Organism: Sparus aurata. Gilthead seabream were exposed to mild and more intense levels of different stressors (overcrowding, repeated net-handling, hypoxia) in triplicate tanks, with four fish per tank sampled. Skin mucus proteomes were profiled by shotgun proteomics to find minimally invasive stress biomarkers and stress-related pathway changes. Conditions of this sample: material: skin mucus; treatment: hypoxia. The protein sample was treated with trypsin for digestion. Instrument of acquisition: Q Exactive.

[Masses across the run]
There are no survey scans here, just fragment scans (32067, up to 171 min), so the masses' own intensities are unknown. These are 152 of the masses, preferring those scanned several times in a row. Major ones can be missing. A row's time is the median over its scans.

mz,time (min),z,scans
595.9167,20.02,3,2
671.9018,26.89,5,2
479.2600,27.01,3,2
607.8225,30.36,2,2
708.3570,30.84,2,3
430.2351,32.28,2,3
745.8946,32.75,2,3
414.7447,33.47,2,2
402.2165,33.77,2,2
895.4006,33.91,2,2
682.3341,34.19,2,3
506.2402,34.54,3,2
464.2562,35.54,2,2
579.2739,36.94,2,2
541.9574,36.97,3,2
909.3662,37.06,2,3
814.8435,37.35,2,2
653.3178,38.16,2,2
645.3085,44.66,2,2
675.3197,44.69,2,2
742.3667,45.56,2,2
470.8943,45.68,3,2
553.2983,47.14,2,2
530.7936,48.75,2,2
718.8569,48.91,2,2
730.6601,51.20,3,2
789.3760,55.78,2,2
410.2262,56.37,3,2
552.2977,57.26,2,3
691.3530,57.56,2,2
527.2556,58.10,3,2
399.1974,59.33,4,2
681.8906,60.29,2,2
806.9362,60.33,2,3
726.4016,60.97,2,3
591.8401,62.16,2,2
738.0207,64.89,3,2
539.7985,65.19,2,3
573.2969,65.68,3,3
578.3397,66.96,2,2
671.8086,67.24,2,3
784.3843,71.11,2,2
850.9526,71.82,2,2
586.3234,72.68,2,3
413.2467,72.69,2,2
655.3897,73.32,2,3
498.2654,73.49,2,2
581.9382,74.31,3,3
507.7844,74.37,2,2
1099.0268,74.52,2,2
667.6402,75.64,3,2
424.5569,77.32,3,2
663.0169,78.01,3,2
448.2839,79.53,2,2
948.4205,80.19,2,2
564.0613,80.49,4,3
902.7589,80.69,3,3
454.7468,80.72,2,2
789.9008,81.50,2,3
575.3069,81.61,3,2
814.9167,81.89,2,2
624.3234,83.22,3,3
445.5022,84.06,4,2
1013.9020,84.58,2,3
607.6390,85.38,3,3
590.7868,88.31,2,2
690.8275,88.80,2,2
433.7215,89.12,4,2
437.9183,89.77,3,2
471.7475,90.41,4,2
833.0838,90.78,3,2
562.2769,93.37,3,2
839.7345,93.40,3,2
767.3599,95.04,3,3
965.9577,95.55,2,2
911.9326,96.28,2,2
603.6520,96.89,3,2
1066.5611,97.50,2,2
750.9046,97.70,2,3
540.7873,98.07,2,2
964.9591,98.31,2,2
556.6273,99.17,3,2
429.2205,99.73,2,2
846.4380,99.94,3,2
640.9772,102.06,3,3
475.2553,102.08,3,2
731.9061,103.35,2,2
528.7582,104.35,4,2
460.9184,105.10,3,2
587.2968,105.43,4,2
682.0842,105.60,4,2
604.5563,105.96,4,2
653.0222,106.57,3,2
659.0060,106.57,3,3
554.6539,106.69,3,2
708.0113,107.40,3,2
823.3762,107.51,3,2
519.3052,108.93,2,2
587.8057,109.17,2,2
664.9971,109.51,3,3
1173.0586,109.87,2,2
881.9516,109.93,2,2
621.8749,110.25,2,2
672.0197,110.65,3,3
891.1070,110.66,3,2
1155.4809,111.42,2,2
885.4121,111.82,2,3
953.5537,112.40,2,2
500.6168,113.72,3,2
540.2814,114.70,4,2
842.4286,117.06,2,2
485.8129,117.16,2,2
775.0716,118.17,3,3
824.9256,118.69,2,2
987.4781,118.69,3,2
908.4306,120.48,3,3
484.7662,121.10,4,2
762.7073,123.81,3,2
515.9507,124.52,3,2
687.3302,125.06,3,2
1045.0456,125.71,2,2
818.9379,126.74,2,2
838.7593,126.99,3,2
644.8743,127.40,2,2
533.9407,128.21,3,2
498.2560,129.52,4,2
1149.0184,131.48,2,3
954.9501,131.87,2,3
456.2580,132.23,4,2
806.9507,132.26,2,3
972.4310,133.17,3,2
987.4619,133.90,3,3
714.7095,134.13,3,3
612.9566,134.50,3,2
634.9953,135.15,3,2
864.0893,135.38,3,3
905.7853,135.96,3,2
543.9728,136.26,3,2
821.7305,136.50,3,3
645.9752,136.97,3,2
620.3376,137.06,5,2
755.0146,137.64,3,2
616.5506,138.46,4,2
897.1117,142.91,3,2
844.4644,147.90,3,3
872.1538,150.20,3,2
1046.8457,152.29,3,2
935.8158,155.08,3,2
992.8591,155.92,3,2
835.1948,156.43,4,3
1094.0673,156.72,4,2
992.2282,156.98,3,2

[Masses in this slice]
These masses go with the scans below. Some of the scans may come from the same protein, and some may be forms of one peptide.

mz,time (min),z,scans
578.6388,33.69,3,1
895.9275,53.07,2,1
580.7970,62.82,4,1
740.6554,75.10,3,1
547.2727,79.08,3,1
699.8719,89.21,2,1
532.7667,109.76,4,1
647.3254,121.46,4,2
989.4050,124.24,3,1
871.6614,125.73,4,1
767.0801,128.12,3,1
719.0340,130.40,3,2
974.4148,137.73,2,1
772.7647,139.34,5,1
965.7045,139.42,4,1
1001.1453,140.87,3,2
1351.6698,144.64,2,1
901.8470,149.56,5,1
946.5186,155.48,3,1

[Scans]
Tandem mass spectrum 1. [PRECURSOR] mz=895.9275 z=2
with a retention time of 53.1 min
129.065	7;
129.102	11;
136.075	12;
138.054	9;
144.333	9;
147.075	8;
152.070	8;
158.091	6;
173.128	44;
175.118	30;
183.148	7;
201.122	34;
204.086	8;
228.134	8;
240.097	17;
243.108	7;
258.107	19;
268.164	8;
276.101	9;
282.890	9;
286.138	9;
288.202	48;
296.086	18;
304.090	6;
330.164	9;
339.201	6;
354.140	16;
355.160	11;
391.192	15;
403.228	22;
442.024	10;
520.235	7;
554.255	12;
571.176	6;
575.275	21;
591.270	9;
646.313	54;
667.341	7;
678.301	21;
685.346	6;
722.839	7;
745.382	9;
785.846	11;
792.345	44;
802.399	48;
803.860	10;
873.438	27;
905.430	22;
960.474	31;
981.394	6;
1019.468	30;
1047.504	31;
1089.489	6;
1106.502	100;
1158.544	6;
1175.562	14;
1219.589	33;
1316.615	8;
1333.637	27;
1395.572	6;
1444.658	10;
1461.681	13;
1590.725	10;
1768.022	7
Marked peaks:
158.091  y1-NH3
173.128  a2
175.118  y1
201.122  b2
228.134  internal NL
240.097  internal EQ-H2O
243.108  internal QN
258.107  internal EQ
330.164  b3
391.192  y3
520.235  y4
554.255  b5-H2O
591.270  y5
667.341  b6-H2O
678.301  y6
685.346  b6
722.839  y13-NH3^2
792.345  y7
905.430  y8
1019.468  y9
1089.489  y10-NH3
1106.502  y10
1219.589  y11
1316.615  y12-NH3
1333.637  y12
1444.658  y13-NH3
1461.681  y13
1590.725  y14
Top hit: TVEQNLSNINSAESER (confidence 99%)
Protein: Condensin complex subunit 2 (NCAPH, A0A671WNX5)

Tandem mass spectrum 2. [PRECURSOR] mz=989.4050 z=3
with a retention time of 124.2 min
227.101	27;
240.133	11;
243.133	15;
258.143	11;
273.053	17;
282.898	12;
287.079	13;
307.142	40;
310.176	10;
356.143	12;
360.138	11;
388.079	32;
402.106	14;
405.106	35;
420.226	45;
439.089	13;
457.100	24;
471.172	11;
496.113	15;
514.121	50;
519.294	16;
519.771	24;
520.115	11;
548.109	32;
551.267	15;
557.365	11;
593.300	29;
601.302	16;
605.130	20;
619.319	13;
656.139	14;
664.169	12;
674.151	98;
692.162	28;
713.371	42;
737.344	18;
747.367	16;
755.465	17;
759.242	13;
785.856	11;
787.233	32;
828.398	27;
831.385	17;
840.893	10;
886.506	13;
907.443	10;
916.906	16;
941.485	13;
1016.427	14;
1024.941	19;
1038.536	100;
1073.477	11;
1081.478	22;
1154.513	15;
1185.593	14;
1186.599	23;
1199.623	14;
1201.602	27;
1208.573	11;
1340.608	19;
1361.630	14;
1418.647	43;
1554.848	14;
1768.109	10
Marked peaks:
240.133  internal GSL-H2O
258.143  internal GSL
273.053  b2
307.142  y2
388.079  b3
405.106  internal EDC[+57.0215]
420.226  y3
519.294  y4
519.771  y9^2
520.115  a4
548.109  b4
601.302  y10^2
605.130  b5
619.319  internal PLDGHV
664.169  a6
674.151  b6-H2O
692.162  b6
713.371  y6
787.233  b7-H2O
828.398  y7
916.906  y16^2
941.485  y8
1016.427  y18-NH3^2
1024.941  y18^2
1038.536  y9
1081.478  y19^2
1201.602  y10
1361.630  y11
1418.647  y12
Top hit: C[+39.9949]EDC[+57.0215]GSLLSEGDNQGC[+57.0215]YPLDGHVLC[+57.0215]K (confidence 75%)
Protein: LIM domain containing preferred translocation partner in lipoma (LPP, A0A671UUK3), if the peptide is right

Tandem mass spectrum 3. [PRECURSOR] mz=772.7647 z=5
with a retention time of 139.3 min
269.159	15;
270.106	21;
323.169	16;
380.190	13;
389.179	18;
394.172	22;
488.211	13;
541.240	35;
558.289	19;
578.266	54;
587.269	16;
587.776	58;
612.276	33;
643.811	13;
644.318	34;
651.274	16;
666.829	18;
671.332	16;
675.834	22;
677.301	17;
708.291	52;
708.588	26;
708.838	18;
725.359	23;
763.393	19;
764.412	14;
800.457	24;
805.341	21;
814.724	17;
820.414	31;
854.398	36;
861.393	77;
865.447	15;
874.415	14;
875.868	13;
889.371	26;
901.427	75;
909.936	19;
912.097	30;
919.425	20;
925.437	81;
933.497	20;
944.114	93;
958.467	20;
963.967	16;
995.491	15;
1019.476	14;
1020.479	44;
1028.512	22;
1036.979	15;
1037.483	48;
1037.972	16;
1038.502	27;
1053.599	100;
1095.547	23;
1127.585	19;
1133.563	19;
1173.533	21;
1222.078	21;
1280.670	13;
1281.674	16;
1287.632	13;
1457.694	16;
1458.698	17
Marked peaks:
270.106  b3
323.169  internal PPQ
380.190  internal GPPQ
389.179  internal AYGP
488.211  b5
651.274  b6
708.291  b7
800.457  y7
805.341  b8
814.724  y22^3
944.114  y26^3
958.467  y17-NH3^2
995.491  y18^2
1053.599  y10
Top hit: GPDFAYGPPQPGFSPMSHGGYQEQHHPGVPQSLISR (confidence 90%)
Protein: LIM domain containing preferred translocation partner in lipoma (LPP, A0A671UUK3)

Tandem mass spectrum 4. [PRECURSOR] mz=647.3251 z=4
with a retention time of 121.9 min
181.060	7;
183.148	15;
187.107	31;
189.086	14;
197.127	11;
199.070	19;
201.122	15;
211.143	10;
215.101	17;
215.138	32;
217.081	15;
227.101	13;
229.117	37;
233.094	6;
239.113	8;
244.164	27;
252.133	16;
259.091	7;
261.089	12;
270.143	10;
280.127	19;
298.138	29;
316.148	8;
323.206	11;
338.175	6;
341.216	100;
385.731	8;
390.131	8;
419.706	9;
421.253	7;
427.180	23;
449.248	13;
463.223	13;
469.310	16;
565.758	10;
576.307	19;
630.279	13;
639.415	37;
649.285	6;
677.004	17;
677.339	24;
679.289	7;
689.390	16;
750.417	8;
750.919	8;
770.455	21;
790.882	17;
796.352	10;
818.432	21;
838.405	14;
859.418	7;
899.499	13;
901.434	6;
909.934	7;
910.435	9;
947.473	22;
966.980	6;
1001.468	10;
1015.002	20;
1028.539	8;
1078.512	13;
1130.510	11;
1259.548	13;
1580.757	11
Marked peaks:
183.148  internal LP-CO
187.107  internal SV
189.086  a2
197.127  internal LT-H2O
199.070  b2-H2O
201.122  internal VE-CO
211.143  internal LP
215.138  internal LT
217.081  b2
227.101  internal PE
229.117  internal VE
233.094  internal EM-CO
239.113  internal TH
244.164  y2
259.091  internal EE
261.089  internal EM
298.138  b3-H2O
316.148  b3
323.206  y3-H2O
341.216  y3
385.731  y7^2
390.131  internal EEM
427.180  b4-H2O
449.248  internal PLTH
469.310  y4
639.415  y6
677.004  y17^3
677.339  y17^3 isotope
770.455  y7
790.882  y13^2
859.418  y14^2
899.499  y8
909.934  y15^2
910.435  y15^2 isotope
1015.002  y17^2
1028.539  y9
1580.757  y13
Top hit: ESVELPLTHPEYYEEMGIKPPK (confidence 99%)
Protein: 26S proteasome regulatory subunit 4 (PSMC1, A0A671VII5)

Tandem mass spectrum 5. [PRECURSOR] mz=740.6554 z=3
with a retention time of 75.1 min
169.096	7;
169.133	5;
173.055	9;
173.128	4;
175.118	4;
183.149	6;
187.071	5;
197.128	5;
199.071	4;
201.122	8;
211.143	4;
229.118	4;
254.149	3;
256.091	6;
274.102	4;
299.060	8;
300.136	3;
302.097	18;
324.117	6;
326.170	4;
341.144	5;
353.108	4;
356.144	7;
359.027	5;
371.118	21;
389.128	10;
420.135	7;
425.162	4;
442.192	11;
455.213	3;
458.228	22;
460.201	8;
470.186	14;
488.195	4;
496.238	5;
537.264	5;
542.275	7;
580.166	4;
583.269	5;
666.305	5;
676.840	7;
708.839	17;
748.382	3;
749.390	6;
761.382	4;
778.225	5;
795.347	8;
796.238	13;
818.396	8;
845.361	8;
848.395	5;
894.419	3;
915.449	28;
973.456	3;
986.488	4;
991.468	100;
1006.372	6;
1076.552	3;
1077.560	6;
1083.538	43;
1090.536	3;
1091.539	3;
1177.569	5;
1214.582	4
Marked peaks:
175.118  y1
300.136  internal MPA
420.135  b3
458.228  y8^2
488.195  internal QEET
542.275  y10^2
580.166  b4
761.382  y6
778.225  b6-H2O
796.238  b6
818.396  y7
915.449  y8
986.488  y9
1006.372  b8
1083.538  y10
1214.582  y11
Top hit: C[+57.0215]C[+57.0215]VC[+57.0215]SEPIMPAPGQEETVR (confidence 99%)
Protein: LIM domain containing preferred translocation partner in lipoma (LPP, A0A671UUK3)

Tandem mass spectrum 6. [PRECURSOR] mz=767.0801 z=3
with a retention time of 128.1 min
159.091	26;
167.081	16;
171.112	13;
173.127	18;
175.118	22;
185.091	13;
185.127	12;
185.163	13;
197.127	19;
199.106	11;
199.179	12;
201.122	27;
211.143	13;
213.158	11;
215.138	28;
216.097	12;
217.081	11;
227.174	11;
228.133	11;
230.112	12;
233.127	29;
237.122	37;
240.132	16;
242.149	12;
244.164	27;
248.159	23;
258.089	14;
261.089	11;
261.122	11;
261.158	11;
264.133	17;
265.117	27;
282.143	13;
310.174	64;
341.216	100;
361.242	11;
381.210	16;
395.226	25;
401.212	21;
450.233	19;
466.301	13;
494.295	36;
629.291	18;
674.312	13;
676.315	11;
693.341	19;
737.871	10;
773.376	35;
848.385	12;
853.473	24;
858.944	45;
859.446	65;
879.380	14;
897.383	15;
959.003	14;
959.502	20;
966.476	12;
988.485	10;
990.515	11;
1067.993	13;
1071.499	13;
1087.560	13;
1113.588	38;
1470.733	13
Marked peaks:
171.112  y3^2
237.122  a2
244.164  y2
264.133  internal PPS-H2O
265.117  b2
282.143  internal PPS
341.216  y3
381.210  internal VPPS
395.226  internal PPSL
494.295  y5-NH3
693.341  b6
853.473  y9
1087.560  b10
1113.588  y11
Top hit: TYITDVPPSLVPYTSGPAVPPK (confidence 90%)
Protein: LIM domain containing preferred translocation partner in lipoma (LPP, A0A671UUK3)

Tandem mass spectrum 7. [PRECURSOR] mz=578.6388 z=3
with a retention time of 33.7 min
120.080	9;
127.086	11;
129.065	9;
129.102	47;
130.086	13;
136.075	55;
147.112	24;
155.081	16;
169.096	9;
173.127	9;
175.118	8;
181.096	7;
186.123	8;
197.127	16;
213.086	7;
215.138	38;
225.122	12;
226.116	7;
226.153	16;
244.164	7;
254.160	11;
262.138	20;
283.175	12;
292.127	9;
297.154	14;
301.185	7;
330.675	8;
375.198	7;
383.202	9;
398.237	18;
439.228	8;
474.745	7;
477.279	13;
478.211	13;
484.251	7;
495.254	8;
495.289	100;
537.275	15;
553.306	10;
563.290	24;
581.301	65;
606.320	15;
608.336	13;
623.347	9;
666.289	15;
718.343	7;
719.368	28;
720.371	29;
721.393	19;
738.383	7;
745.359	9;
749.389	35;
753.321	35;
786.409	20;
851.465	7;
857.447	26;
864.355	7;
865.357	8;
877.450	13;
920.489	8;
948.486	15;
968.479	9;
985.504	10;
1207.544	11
Marked peaks:
127.086  internal PG-CO
129.102  y1-H2O
130.086  y1-NH3
136.075  imm(Y)
147.112  y1
155.081  internal PG
169.096  internal PA
226.116  internal QP
226.153  y2-H2O
244.164  y2
254.160  b2
283.175  y3-H2O
292.127  internal YQ
297.154  internal PAQ
301.185  y3
330.675  b6-H2O^2
375.198  b7^2
383.202  b3
398.237  y4
439.228  b8^2
474.745  b9^2
495.254  internal PTPAQ
495.289  y5
553.306  a5
563.290  b5-H2O
581.301  b5
606.320  y6-NH3
623.347  y6
721.393  a7
749.389  b7
786.409  y7
857.447  y8
877.450  b8
920.489  a9
948.486  b9
968.479  y9-NH3
985.504  y9
Top hit: RPEPTPAQAYQPPGPK (confidence 99%)
Protein: LIM domain containing preferred translocation partner in lipoma (LPP, A0A671UUK3)

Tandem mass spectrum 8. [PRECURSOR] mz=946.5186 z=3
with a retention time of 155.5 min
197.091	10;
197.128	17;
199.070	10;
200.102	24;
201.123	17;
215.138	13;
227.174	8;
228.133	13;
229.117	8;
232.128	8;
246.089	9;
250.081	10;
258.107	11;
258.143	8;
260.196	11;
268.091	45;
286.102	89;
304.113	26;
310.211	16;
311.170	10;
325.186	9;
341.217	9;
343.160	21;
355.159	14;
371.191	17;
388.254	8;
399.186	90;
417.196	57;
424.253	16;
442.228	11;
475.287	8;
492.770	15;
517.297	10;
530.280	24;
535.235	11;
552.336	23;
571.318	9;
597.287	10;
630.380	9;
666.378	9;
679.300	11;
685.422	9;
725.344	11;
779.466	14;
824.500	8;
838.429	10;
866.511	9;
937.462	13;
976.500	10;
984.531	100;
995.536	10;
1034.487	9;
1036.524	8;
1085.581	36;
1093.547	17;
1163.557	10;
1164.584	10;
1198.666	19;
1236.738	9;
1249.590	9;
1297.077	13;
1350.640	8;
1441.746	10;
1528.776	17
Marked peaks: none made
Top hit: none found

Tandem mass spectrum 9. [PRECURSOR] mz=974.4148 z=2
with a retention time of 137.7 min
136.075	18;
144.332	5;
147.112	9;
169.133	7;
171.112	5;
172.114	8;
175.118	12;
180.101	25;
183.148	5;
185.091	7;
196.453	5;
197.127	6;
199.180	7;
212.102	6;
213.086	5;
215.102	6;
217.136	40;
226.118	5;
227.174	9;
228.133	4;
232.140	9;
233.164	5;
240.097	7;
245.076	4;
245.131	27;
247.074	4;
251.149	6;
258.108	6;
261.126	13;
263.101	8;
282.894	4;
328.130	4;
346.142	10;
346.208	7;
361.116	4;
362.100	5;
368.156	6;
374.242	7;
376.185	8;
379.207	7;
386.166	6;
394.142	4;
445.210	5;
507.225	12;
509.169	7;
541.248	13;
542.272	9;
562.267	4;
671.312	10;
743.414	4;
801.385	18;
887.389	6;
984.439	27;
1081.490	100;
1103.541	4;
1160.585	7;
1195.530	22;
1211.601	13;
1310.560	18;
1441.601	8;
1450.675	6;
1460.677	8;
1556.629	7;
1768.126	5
Marked peaks:
136.075  imm(Y)
175.118  y1
185.091  internal PS
212.102  internal NP
217.136  a2
232.140  y2
245.131  b2
247.074  internal DM
263.101  internal FD
361.116  internal MDN
362.100  internal DMD
368.156  internal YFG
376.185  internal LFD
379.207  y3
394.142  internal FDM
507.225  b4
509.169  internal FDMD
541.248  y9^2
542.272  y4
671.312  y5
887.389  y7
984.439  y8
1081.490  y9
1195.530  y10
1310.560  y11
1441.601  y12
1556.629  y13
Top hit: MLFDMDNPPSEEYFGR (confidence 99%)
Protein: LIM domain containing preferred translocation partner in lipoma (LPP, A0A671UUK3)

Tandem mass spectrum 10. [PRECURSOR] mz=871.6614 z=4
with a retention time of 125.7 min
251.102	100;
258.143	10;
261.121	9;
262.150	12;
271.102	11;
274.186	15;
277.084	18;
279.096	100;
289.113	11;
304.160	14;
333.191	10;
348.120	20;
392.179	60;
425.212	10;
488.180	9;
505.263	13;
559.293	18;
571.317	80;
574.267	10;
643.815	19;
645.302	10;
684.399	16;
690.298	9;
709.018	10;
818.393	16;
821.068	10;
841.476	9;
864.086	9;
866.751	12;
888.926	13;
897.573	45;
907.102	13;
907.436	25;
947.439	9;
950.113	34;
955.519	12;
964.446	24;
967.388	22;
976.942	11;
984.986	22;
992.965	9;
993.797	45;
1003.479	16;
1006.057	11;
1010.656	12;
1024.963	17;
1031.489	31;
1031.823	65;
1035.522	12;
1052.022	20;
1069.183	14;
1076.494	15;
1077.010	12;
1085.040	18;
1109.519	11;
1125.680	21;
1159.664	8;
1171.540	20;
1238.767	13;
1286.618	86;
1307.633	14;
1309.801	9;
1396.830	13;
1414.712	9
Marked peaks:
251.102  a2
258.143  internal EK
279.096  b2
304.160  y2
392.179  b3
505.263  b4
643.815  y10^2
690.298  y5
818.393  y6
821.068  y19^3
864.086  y20^3
907.102  y21^3
907.436  y21^3 isotope
947.439  y7
950.113  y22^3
993.797  y23^3
1031.489  y24^3
1031.823  y24^3 isotope
1069.183  y25^3
1286.618  y10
1414.712  y11
Top hit: DYLLMEEEFIRNQEQMKPLEEKQEEER (confidence 99%)
Protein: 26S proteasome regulatory subunit 4 (PSMC1, A0A671VII5)

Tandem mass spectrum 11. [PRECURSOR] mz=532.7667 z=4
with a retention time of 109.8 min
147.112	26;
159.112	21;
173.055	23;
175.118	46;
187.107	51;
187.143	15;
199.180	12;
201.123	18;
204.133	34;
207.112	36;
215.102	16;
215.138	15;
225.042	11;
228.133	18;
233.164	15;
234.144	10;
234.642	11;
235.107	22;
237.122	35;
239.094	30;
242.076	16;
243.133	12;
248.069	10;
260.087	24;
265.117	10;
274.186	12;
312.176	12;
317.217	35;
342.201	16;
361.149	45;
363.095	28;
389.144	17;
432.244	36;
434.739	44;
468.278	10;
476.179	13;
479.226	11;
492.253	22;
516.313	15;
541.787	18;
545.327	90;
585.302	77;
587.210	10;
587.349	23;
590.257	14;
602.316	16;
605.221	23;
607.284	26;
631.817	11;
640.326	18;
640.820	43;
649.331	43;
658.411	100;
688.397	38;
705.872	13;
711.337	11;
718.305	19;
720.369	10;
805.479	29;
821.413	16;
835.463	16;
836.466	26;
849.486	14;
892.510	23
Marked peaks:
175.118  y1
234.642  y3^2
248.069  b2
312.176  y2
363.095  b3
389.144  internal C[+57.0215]DI
434.739  y7^2
468.278  y3
476.179  b4
492.253  y8^2
541.787  y9^2
585.302  y10^2
587.210  b5-H2O
605.221  b5
640.326  y11-H2O^2
640.820  y11-NH3^2
649.331  y11^2
705.872  y12^2
718.305  b6
Top hit: SC[+57.0215]DIELLQSVDALTDRHR (confidence 99%)
Protein: thiopurine S-methyltransferase (LOC115578729, A0A671VXK9)

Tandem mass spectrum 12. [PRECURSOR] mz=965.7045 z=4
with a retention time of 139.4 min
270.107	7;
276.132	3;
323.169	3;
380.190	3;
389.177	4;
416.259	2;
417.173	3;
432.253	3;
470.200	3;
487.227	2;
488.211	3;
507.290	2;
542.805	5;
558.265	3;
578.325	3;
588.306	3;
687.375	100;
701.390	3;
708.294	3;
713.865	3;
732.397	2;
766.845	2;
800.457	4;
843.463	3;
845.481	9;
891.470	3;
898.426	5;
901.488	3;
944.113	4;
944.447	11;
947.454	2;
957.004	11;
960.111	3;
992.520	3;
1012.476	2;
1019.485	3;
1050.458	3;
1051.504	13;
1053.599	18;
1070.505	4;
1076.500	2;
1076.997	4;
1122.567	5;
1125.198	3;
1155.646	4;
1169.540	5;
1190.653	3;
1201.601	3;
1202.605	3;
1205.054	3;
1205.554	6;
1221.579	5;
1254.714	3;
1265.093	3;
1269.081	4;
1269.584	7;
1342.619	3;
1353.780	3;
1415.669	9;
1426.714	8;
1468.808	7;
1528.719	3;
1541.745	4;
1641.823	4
Same neutral mass as scan 3, in a different charge state and at about the same time. The peaks in common include that scan's b3, b5, b7, y7, y10 and y26^3.
Marked peaks:
270.107  b3
323.169  internal PPQ
380.190  internal GPPQ
389.177  a4
417.173  b4
470.200  b5-H2O
488.211  b5
708.294  b7
800.457  y7
898.426  y33^4
944.113  y26^3
944.447  y26^3 isotope
1051.504  y29^3
1053.599  y10
1070.505  y30^3
1190.653  y11
1221.579  y22^2
1265.093  y23^2
1415.669  y26^2
Top hit: GPDFAYGPPQPGFSPMSHGGYQEQHHPGVPQSLISR (confidence 90%)
Protein: LIM domain containing preferred translocation partner in lipoma (LPP, A0A671UUK3)

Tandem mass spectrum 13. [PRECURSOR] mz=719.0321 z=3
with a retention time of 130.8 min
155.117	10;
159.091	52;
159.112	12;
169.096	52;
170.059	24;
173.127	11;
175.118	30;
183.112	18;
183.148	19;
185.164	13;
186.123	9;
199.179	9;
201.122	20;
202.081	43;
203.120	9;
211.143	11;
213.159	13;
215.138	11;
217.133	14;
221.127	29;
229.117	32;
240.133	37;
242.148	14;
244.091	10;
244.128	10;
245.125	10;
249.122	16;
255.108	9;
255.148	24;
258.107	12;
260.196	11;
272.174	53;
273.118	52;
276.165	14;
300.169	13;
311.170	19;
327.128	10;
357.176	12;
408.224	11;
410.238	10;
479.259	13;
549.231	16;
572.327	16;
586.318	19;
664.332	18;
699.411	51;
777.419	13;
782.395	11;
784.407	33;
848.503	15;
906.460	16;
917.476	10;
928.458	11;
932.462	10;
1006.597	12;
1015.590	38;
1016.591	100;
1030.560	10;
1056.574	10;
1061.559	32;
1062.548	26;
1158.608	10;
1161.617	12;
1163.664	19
Marked peaks:
159.091  imm(W)
159.112  y3^2
272.174  a2
300.169  b2
664.332  y6
777.419  y7
906.460  y8
928.458  y18^2
1062.548  y10
1161.617  y11
Top hit: WLADQGHSVVGVEISEMAVK (confidence 90%)
Protein: thiopurine S-methyltransferase (LOC115578729, A0A671VXK9)

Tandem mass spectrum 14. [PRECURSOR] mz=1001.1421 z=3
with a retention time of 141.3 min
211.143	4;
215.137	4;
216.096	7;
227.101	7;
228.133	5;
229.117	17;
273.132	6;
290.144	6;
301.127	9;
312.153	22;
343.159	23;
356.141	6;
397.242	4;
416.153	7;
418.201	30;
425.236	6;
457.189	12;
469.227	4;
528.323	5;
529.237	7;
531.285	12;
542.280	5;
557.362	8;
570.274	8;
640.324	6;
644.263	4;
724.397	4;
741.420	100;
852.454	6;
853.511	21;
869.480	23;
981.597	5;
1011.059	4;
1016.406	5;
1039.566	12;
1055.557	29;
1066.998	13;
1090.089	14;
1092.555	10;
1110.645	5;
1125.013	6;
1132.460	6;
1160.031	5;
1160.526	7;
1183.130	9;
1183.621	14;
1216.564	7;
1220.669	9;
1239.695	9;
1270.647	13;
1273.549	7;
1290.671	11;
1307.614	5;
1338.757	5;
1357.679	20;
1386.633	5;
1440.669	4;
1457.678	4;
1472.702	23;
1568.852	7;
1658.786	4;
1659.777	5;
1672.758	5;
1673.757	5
Marked peaks:
457.189  b4
542.280  a5
570.274  b5
1016.406  y8
1066.998  y19^2
1160.031  y21^2
1160.526  y21^2 isotope
1216.564  b11
1273.549  y11
1386.633  y12
1457.678  y13
1672.758  y15
1673.757  y15 isotope
Top hit: TPEEIIADPSYLSQALGSLHDDC[+57.0215]QSVR (confidence 90%)
Protein: HEAT repeat-containing protein 1 (HEATR1, A0A671WLT9)

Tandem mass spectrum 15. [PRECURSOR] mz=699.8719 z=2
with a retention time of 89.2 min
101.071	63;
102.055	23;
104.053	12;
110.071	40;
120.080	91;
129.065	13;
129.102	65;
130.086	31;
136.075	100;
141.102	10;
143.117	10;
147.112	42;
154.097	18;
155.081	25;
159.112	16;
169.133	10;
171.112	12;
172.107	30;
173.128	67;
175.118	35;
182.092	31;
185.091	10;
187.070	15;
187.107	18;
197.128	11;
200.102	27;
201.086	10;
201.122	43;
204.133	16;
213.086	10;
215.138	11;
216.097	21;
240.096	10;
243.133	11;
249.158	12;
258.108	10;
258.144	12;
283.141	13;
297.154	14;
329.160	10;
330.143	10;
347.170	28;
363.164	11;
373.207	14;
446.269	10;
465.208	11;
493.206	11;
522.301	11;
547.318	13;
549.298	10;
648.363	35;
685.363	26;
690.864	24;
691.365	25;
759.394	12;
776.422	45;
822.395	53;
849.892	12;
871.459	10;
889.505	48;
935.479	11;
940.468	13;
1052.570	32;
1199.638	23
Marked peaks:
101.071  a1
120.080  imm(F)
136.075  imm(Y)
143.117  internal GL-CO
171.112  internal GL
172.107  a2
175.118  y1
182.092  b2-H2O
197.128  internal LT-H2O
200.102  b2
215.138  internal LT
329.160  b3-H2O
330.143  b3-NH3
347.170  b3
373.207  internal TTGL
446.269  y4
493.206  b4-NH3
547.318  y5
648.363  y6
690.864  parent-H2O^2
691.365  parent-H2O^2 isotope
759.394  y7-NH3
776.422  y7
889.505  y8
1052.570  y9
1199.638  y10
Top hit: QAFYLQTTGLTR (confidence 99%)
Protein: Metastasis associated 1 (MTA1, A0A671Z0G3)

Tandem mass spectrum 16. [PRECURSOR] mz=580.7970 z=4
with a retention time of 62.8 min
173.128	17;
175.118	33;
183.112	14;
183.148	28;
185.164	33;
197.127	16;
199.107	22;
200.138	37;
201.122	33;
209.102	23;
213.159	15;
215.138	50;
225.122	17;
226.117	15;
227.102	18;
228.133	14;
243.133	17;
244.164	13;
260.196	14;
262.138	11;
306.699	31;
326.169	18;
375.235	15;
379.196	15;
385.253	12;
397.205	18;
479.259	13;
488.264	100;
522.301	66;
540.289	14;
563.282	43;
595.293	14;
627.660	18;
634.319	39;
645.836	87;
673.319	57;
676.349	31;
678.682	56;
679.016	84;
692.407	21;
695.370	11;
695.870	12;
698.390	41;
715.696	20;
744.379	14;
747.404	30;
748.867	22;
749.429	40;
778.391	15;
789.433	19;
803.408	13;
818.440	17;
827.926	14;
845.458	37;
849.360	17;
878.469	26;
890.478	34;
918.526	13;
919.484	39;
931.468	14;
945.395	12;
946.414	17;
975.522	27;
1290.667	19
Marked peaks:
175.118  y1
385.253  y3
540.289  y9^2
645.836  y12^2
678.682  y19^3
679.016  y19^3 isotope
695.370  y13^2
695.870  y13^2 isotope
698.390  y6
827.926  y15^2
845.458  y7
1290.667  y12
Top hit: SAQPGPQHQVPGGPHFGQQPIR (confidence 90%)
Protein: LIM domain containing preferred translocation partner in lipoma (LPP, A0A671UUK3)
Likely also present: GSTPYKGDDEGIFISR [z=3] - y3 375.235, y4 522.301, b6 634.319, y6 692.407

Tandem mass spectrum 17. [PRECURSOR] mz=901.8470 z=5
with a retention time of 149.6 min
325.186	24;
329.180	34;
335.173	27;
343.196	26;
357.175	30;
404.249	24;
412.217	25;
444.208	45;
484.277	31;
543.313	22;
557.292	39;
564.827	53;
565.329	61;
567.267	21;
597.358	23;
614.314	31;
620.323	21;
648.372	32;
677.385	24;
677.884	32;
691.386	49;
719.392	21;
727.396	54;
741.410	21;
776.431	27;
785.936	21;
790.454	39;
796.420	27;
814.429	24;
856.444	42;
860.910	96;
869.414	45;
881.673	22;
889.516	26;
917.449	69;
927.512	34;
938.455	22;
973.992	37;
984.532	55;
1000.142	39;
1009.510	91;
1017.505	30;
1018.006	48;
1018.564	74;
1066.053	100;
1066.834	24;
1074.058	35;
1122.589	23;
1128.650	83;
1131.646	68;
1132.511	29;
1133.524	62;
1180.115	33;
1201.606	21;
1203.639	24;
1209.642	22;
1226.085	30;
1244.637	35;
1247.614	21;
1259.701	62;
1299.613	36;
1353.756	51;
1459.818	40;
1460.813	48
Marked peaks: none made
Top hit: none found

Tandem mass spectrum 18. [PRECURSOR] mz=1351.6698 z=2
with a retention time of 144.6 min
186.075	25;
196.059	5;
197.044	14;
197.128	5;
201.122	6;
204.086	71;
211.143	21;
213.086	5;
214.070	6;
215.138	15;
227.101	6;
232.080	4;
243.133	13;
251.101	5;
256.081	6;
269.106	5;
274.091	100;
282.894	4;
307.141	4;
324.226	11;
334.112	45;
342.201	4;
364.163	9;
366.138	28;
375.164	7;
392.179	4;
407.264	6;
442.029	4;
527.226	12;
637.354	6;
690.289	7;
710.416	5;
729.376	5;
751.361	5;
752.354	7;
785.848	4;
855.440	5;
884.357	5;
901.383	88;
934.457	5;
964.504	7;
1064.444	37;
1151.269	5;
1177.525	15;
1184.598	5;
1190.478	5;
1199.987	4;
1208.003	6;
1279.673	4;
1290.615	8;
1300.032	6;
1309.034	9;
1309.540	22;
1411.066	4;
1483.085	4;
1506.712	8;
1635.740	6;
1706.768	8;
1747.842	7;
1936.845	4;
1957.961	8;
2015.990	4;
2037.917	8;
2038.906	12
Marked peaks:
215.138  a2
243.133  b2
307.141  y2
324.226  internal PIL
342.201  b3
364.163  y3
375.164  internal YPN
527.226  y4
690.289  y5
884.357  y7-NH3
901.383  y7
1064.444  y8
1177.525  y9
1290.615  y10
1635.740  y13
1706.768  y14
1936.845  y16
2037.917  y17
2038.906  y17 isotope
Top hit: EIVPILTTEAESEILYPNYYGC[+57.0215]K (confidence 99%)
Protein: Acid phosphatase 6, lysophosphatidic (ACP6, A0A671W8M9)

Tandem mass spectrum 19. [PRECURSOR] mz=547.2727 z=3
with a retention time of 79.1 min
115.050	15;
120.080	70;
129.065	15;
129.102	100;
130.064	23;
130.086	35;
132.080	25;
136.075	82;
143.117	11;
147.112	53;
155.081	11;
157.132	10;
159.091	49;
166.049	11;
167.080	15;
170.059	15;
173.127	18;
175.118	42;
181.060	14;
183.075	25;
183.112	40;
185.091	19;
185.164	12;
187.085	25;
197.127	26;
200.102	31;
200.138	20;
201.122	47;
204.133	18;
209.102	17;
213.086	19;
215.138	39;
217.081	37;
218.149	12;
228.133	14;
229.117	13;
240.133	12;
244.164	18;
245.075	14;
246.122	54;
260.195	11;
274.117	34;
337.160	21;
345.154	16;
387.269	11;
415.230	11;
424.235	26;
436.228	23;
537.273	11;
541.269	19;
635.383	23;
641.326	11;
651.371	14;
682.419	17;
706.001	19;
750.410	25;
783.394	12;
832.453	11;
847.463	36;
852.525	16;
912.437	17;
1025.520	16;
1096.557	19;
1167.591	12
Marked peaks:
129.102  y1-H2O
130.086  y1-NH3
147.112  y1
159.091  imm(W)
183.075  b2-NH3
200.102  b2
204.133  y2
541.269  y5
783.394  y7
912.437  y8
1025.520  y9
1096.557  y10
1167.591  y11
Top hit: AQSWAALEELHAEGK (confidence 99%)
Protein: Zgc:101765 (LOC115590166, A0A671TMT1)

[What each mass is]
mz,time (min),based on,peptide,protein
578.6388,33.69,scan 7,RPEPTPAQAYQPPGPK,LPP
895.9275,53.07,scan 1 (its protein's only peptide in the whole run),TVEQNLSNINSAESER,NCAPH (rests on one peptide)
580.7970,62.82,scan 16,SAQPGPQHQVPGGPHFGQQPIR,LPP
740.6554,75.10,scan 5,C[+57.0215]C[+57.0215]VC[+57.0215]SEPIMPAPGQEETVR,LPP
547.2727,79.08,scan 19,AQSWAALEELHAEGK,Zgc:101765 (A0A671TMT1)
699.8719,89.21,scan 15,QAFYLQTTGLTR,MTA1
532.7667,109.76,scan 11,SC[+57.0215]DIELLQSVDALTDRHR,thiopurine S-methyltransferase (A0A671VXK9)
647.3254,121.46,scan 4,ESVELPLTHPEYYEEMGIKPPK,PSMC1
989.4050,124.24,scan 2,C[+39.9949]EDC[+57.0215]GSLLSEGDNQGC[+57.0215]YPLDGHVLC[+57.0215]K (uncertain),"LPP, if the peptide is right"
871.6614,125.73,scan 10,DYLLMEEEFIRNQEQMKPLEEKQEEER,PSMC1
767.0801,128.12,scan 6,TYITDVPPSLVPYTSGPAVPPK,LPP
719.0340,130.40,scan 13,WLADQGHSVVGVEISEMAVK,thiopurine S-methyltransferase (A0A671VXK9)
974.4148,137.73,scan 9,MLFDMDNPPSEEYFGR,LPP
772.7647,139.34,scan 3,GPDFAYGPPQPGFSPMSHGGYQEQHHPGVPQSLISR,LPP
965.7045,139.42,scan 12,GPDFAYGPPQPGFSPMSHGGYQEQHHPGVPQSLISR,LPP
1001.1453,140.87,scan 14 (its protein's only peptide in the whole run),TPEEIIADPSYLSQALGSLHDDC[+57.0215]QSVR,HEATR1 (rests on one peptide)
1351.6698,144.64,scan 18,EIVPILTTEAESEILYPNYYGC[+57.0215]K,ACP6
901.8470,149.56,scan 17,not assigned,-
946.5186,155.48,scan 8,not assigned,-

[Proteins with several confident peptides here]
- Scans 3, 5, 6, 7, 9, 12 and 16: 6 peptides of LIM domain containing preferred translocation partner in lipoma (LPP, A0A671UUK3). These scans cover residues 228-249, 263-314, 316-337, 356-371 and 492-510 of its 568 residues. Scan 2 may belong here too.
- Scans 4 and 10: 2 peptides of 26S proteasome regulatory subunit 4 (PSMC1, A0A671VII5). These scans cover residues 70-96 and 199-220 of its 440 residues.
- Scans 11 and 13: 2 peptides of thiopurine S-methyltransferase (LOC115578729, A0A671VXK9). These scans cover residues 93-112 and 226-243 of its 262 residues.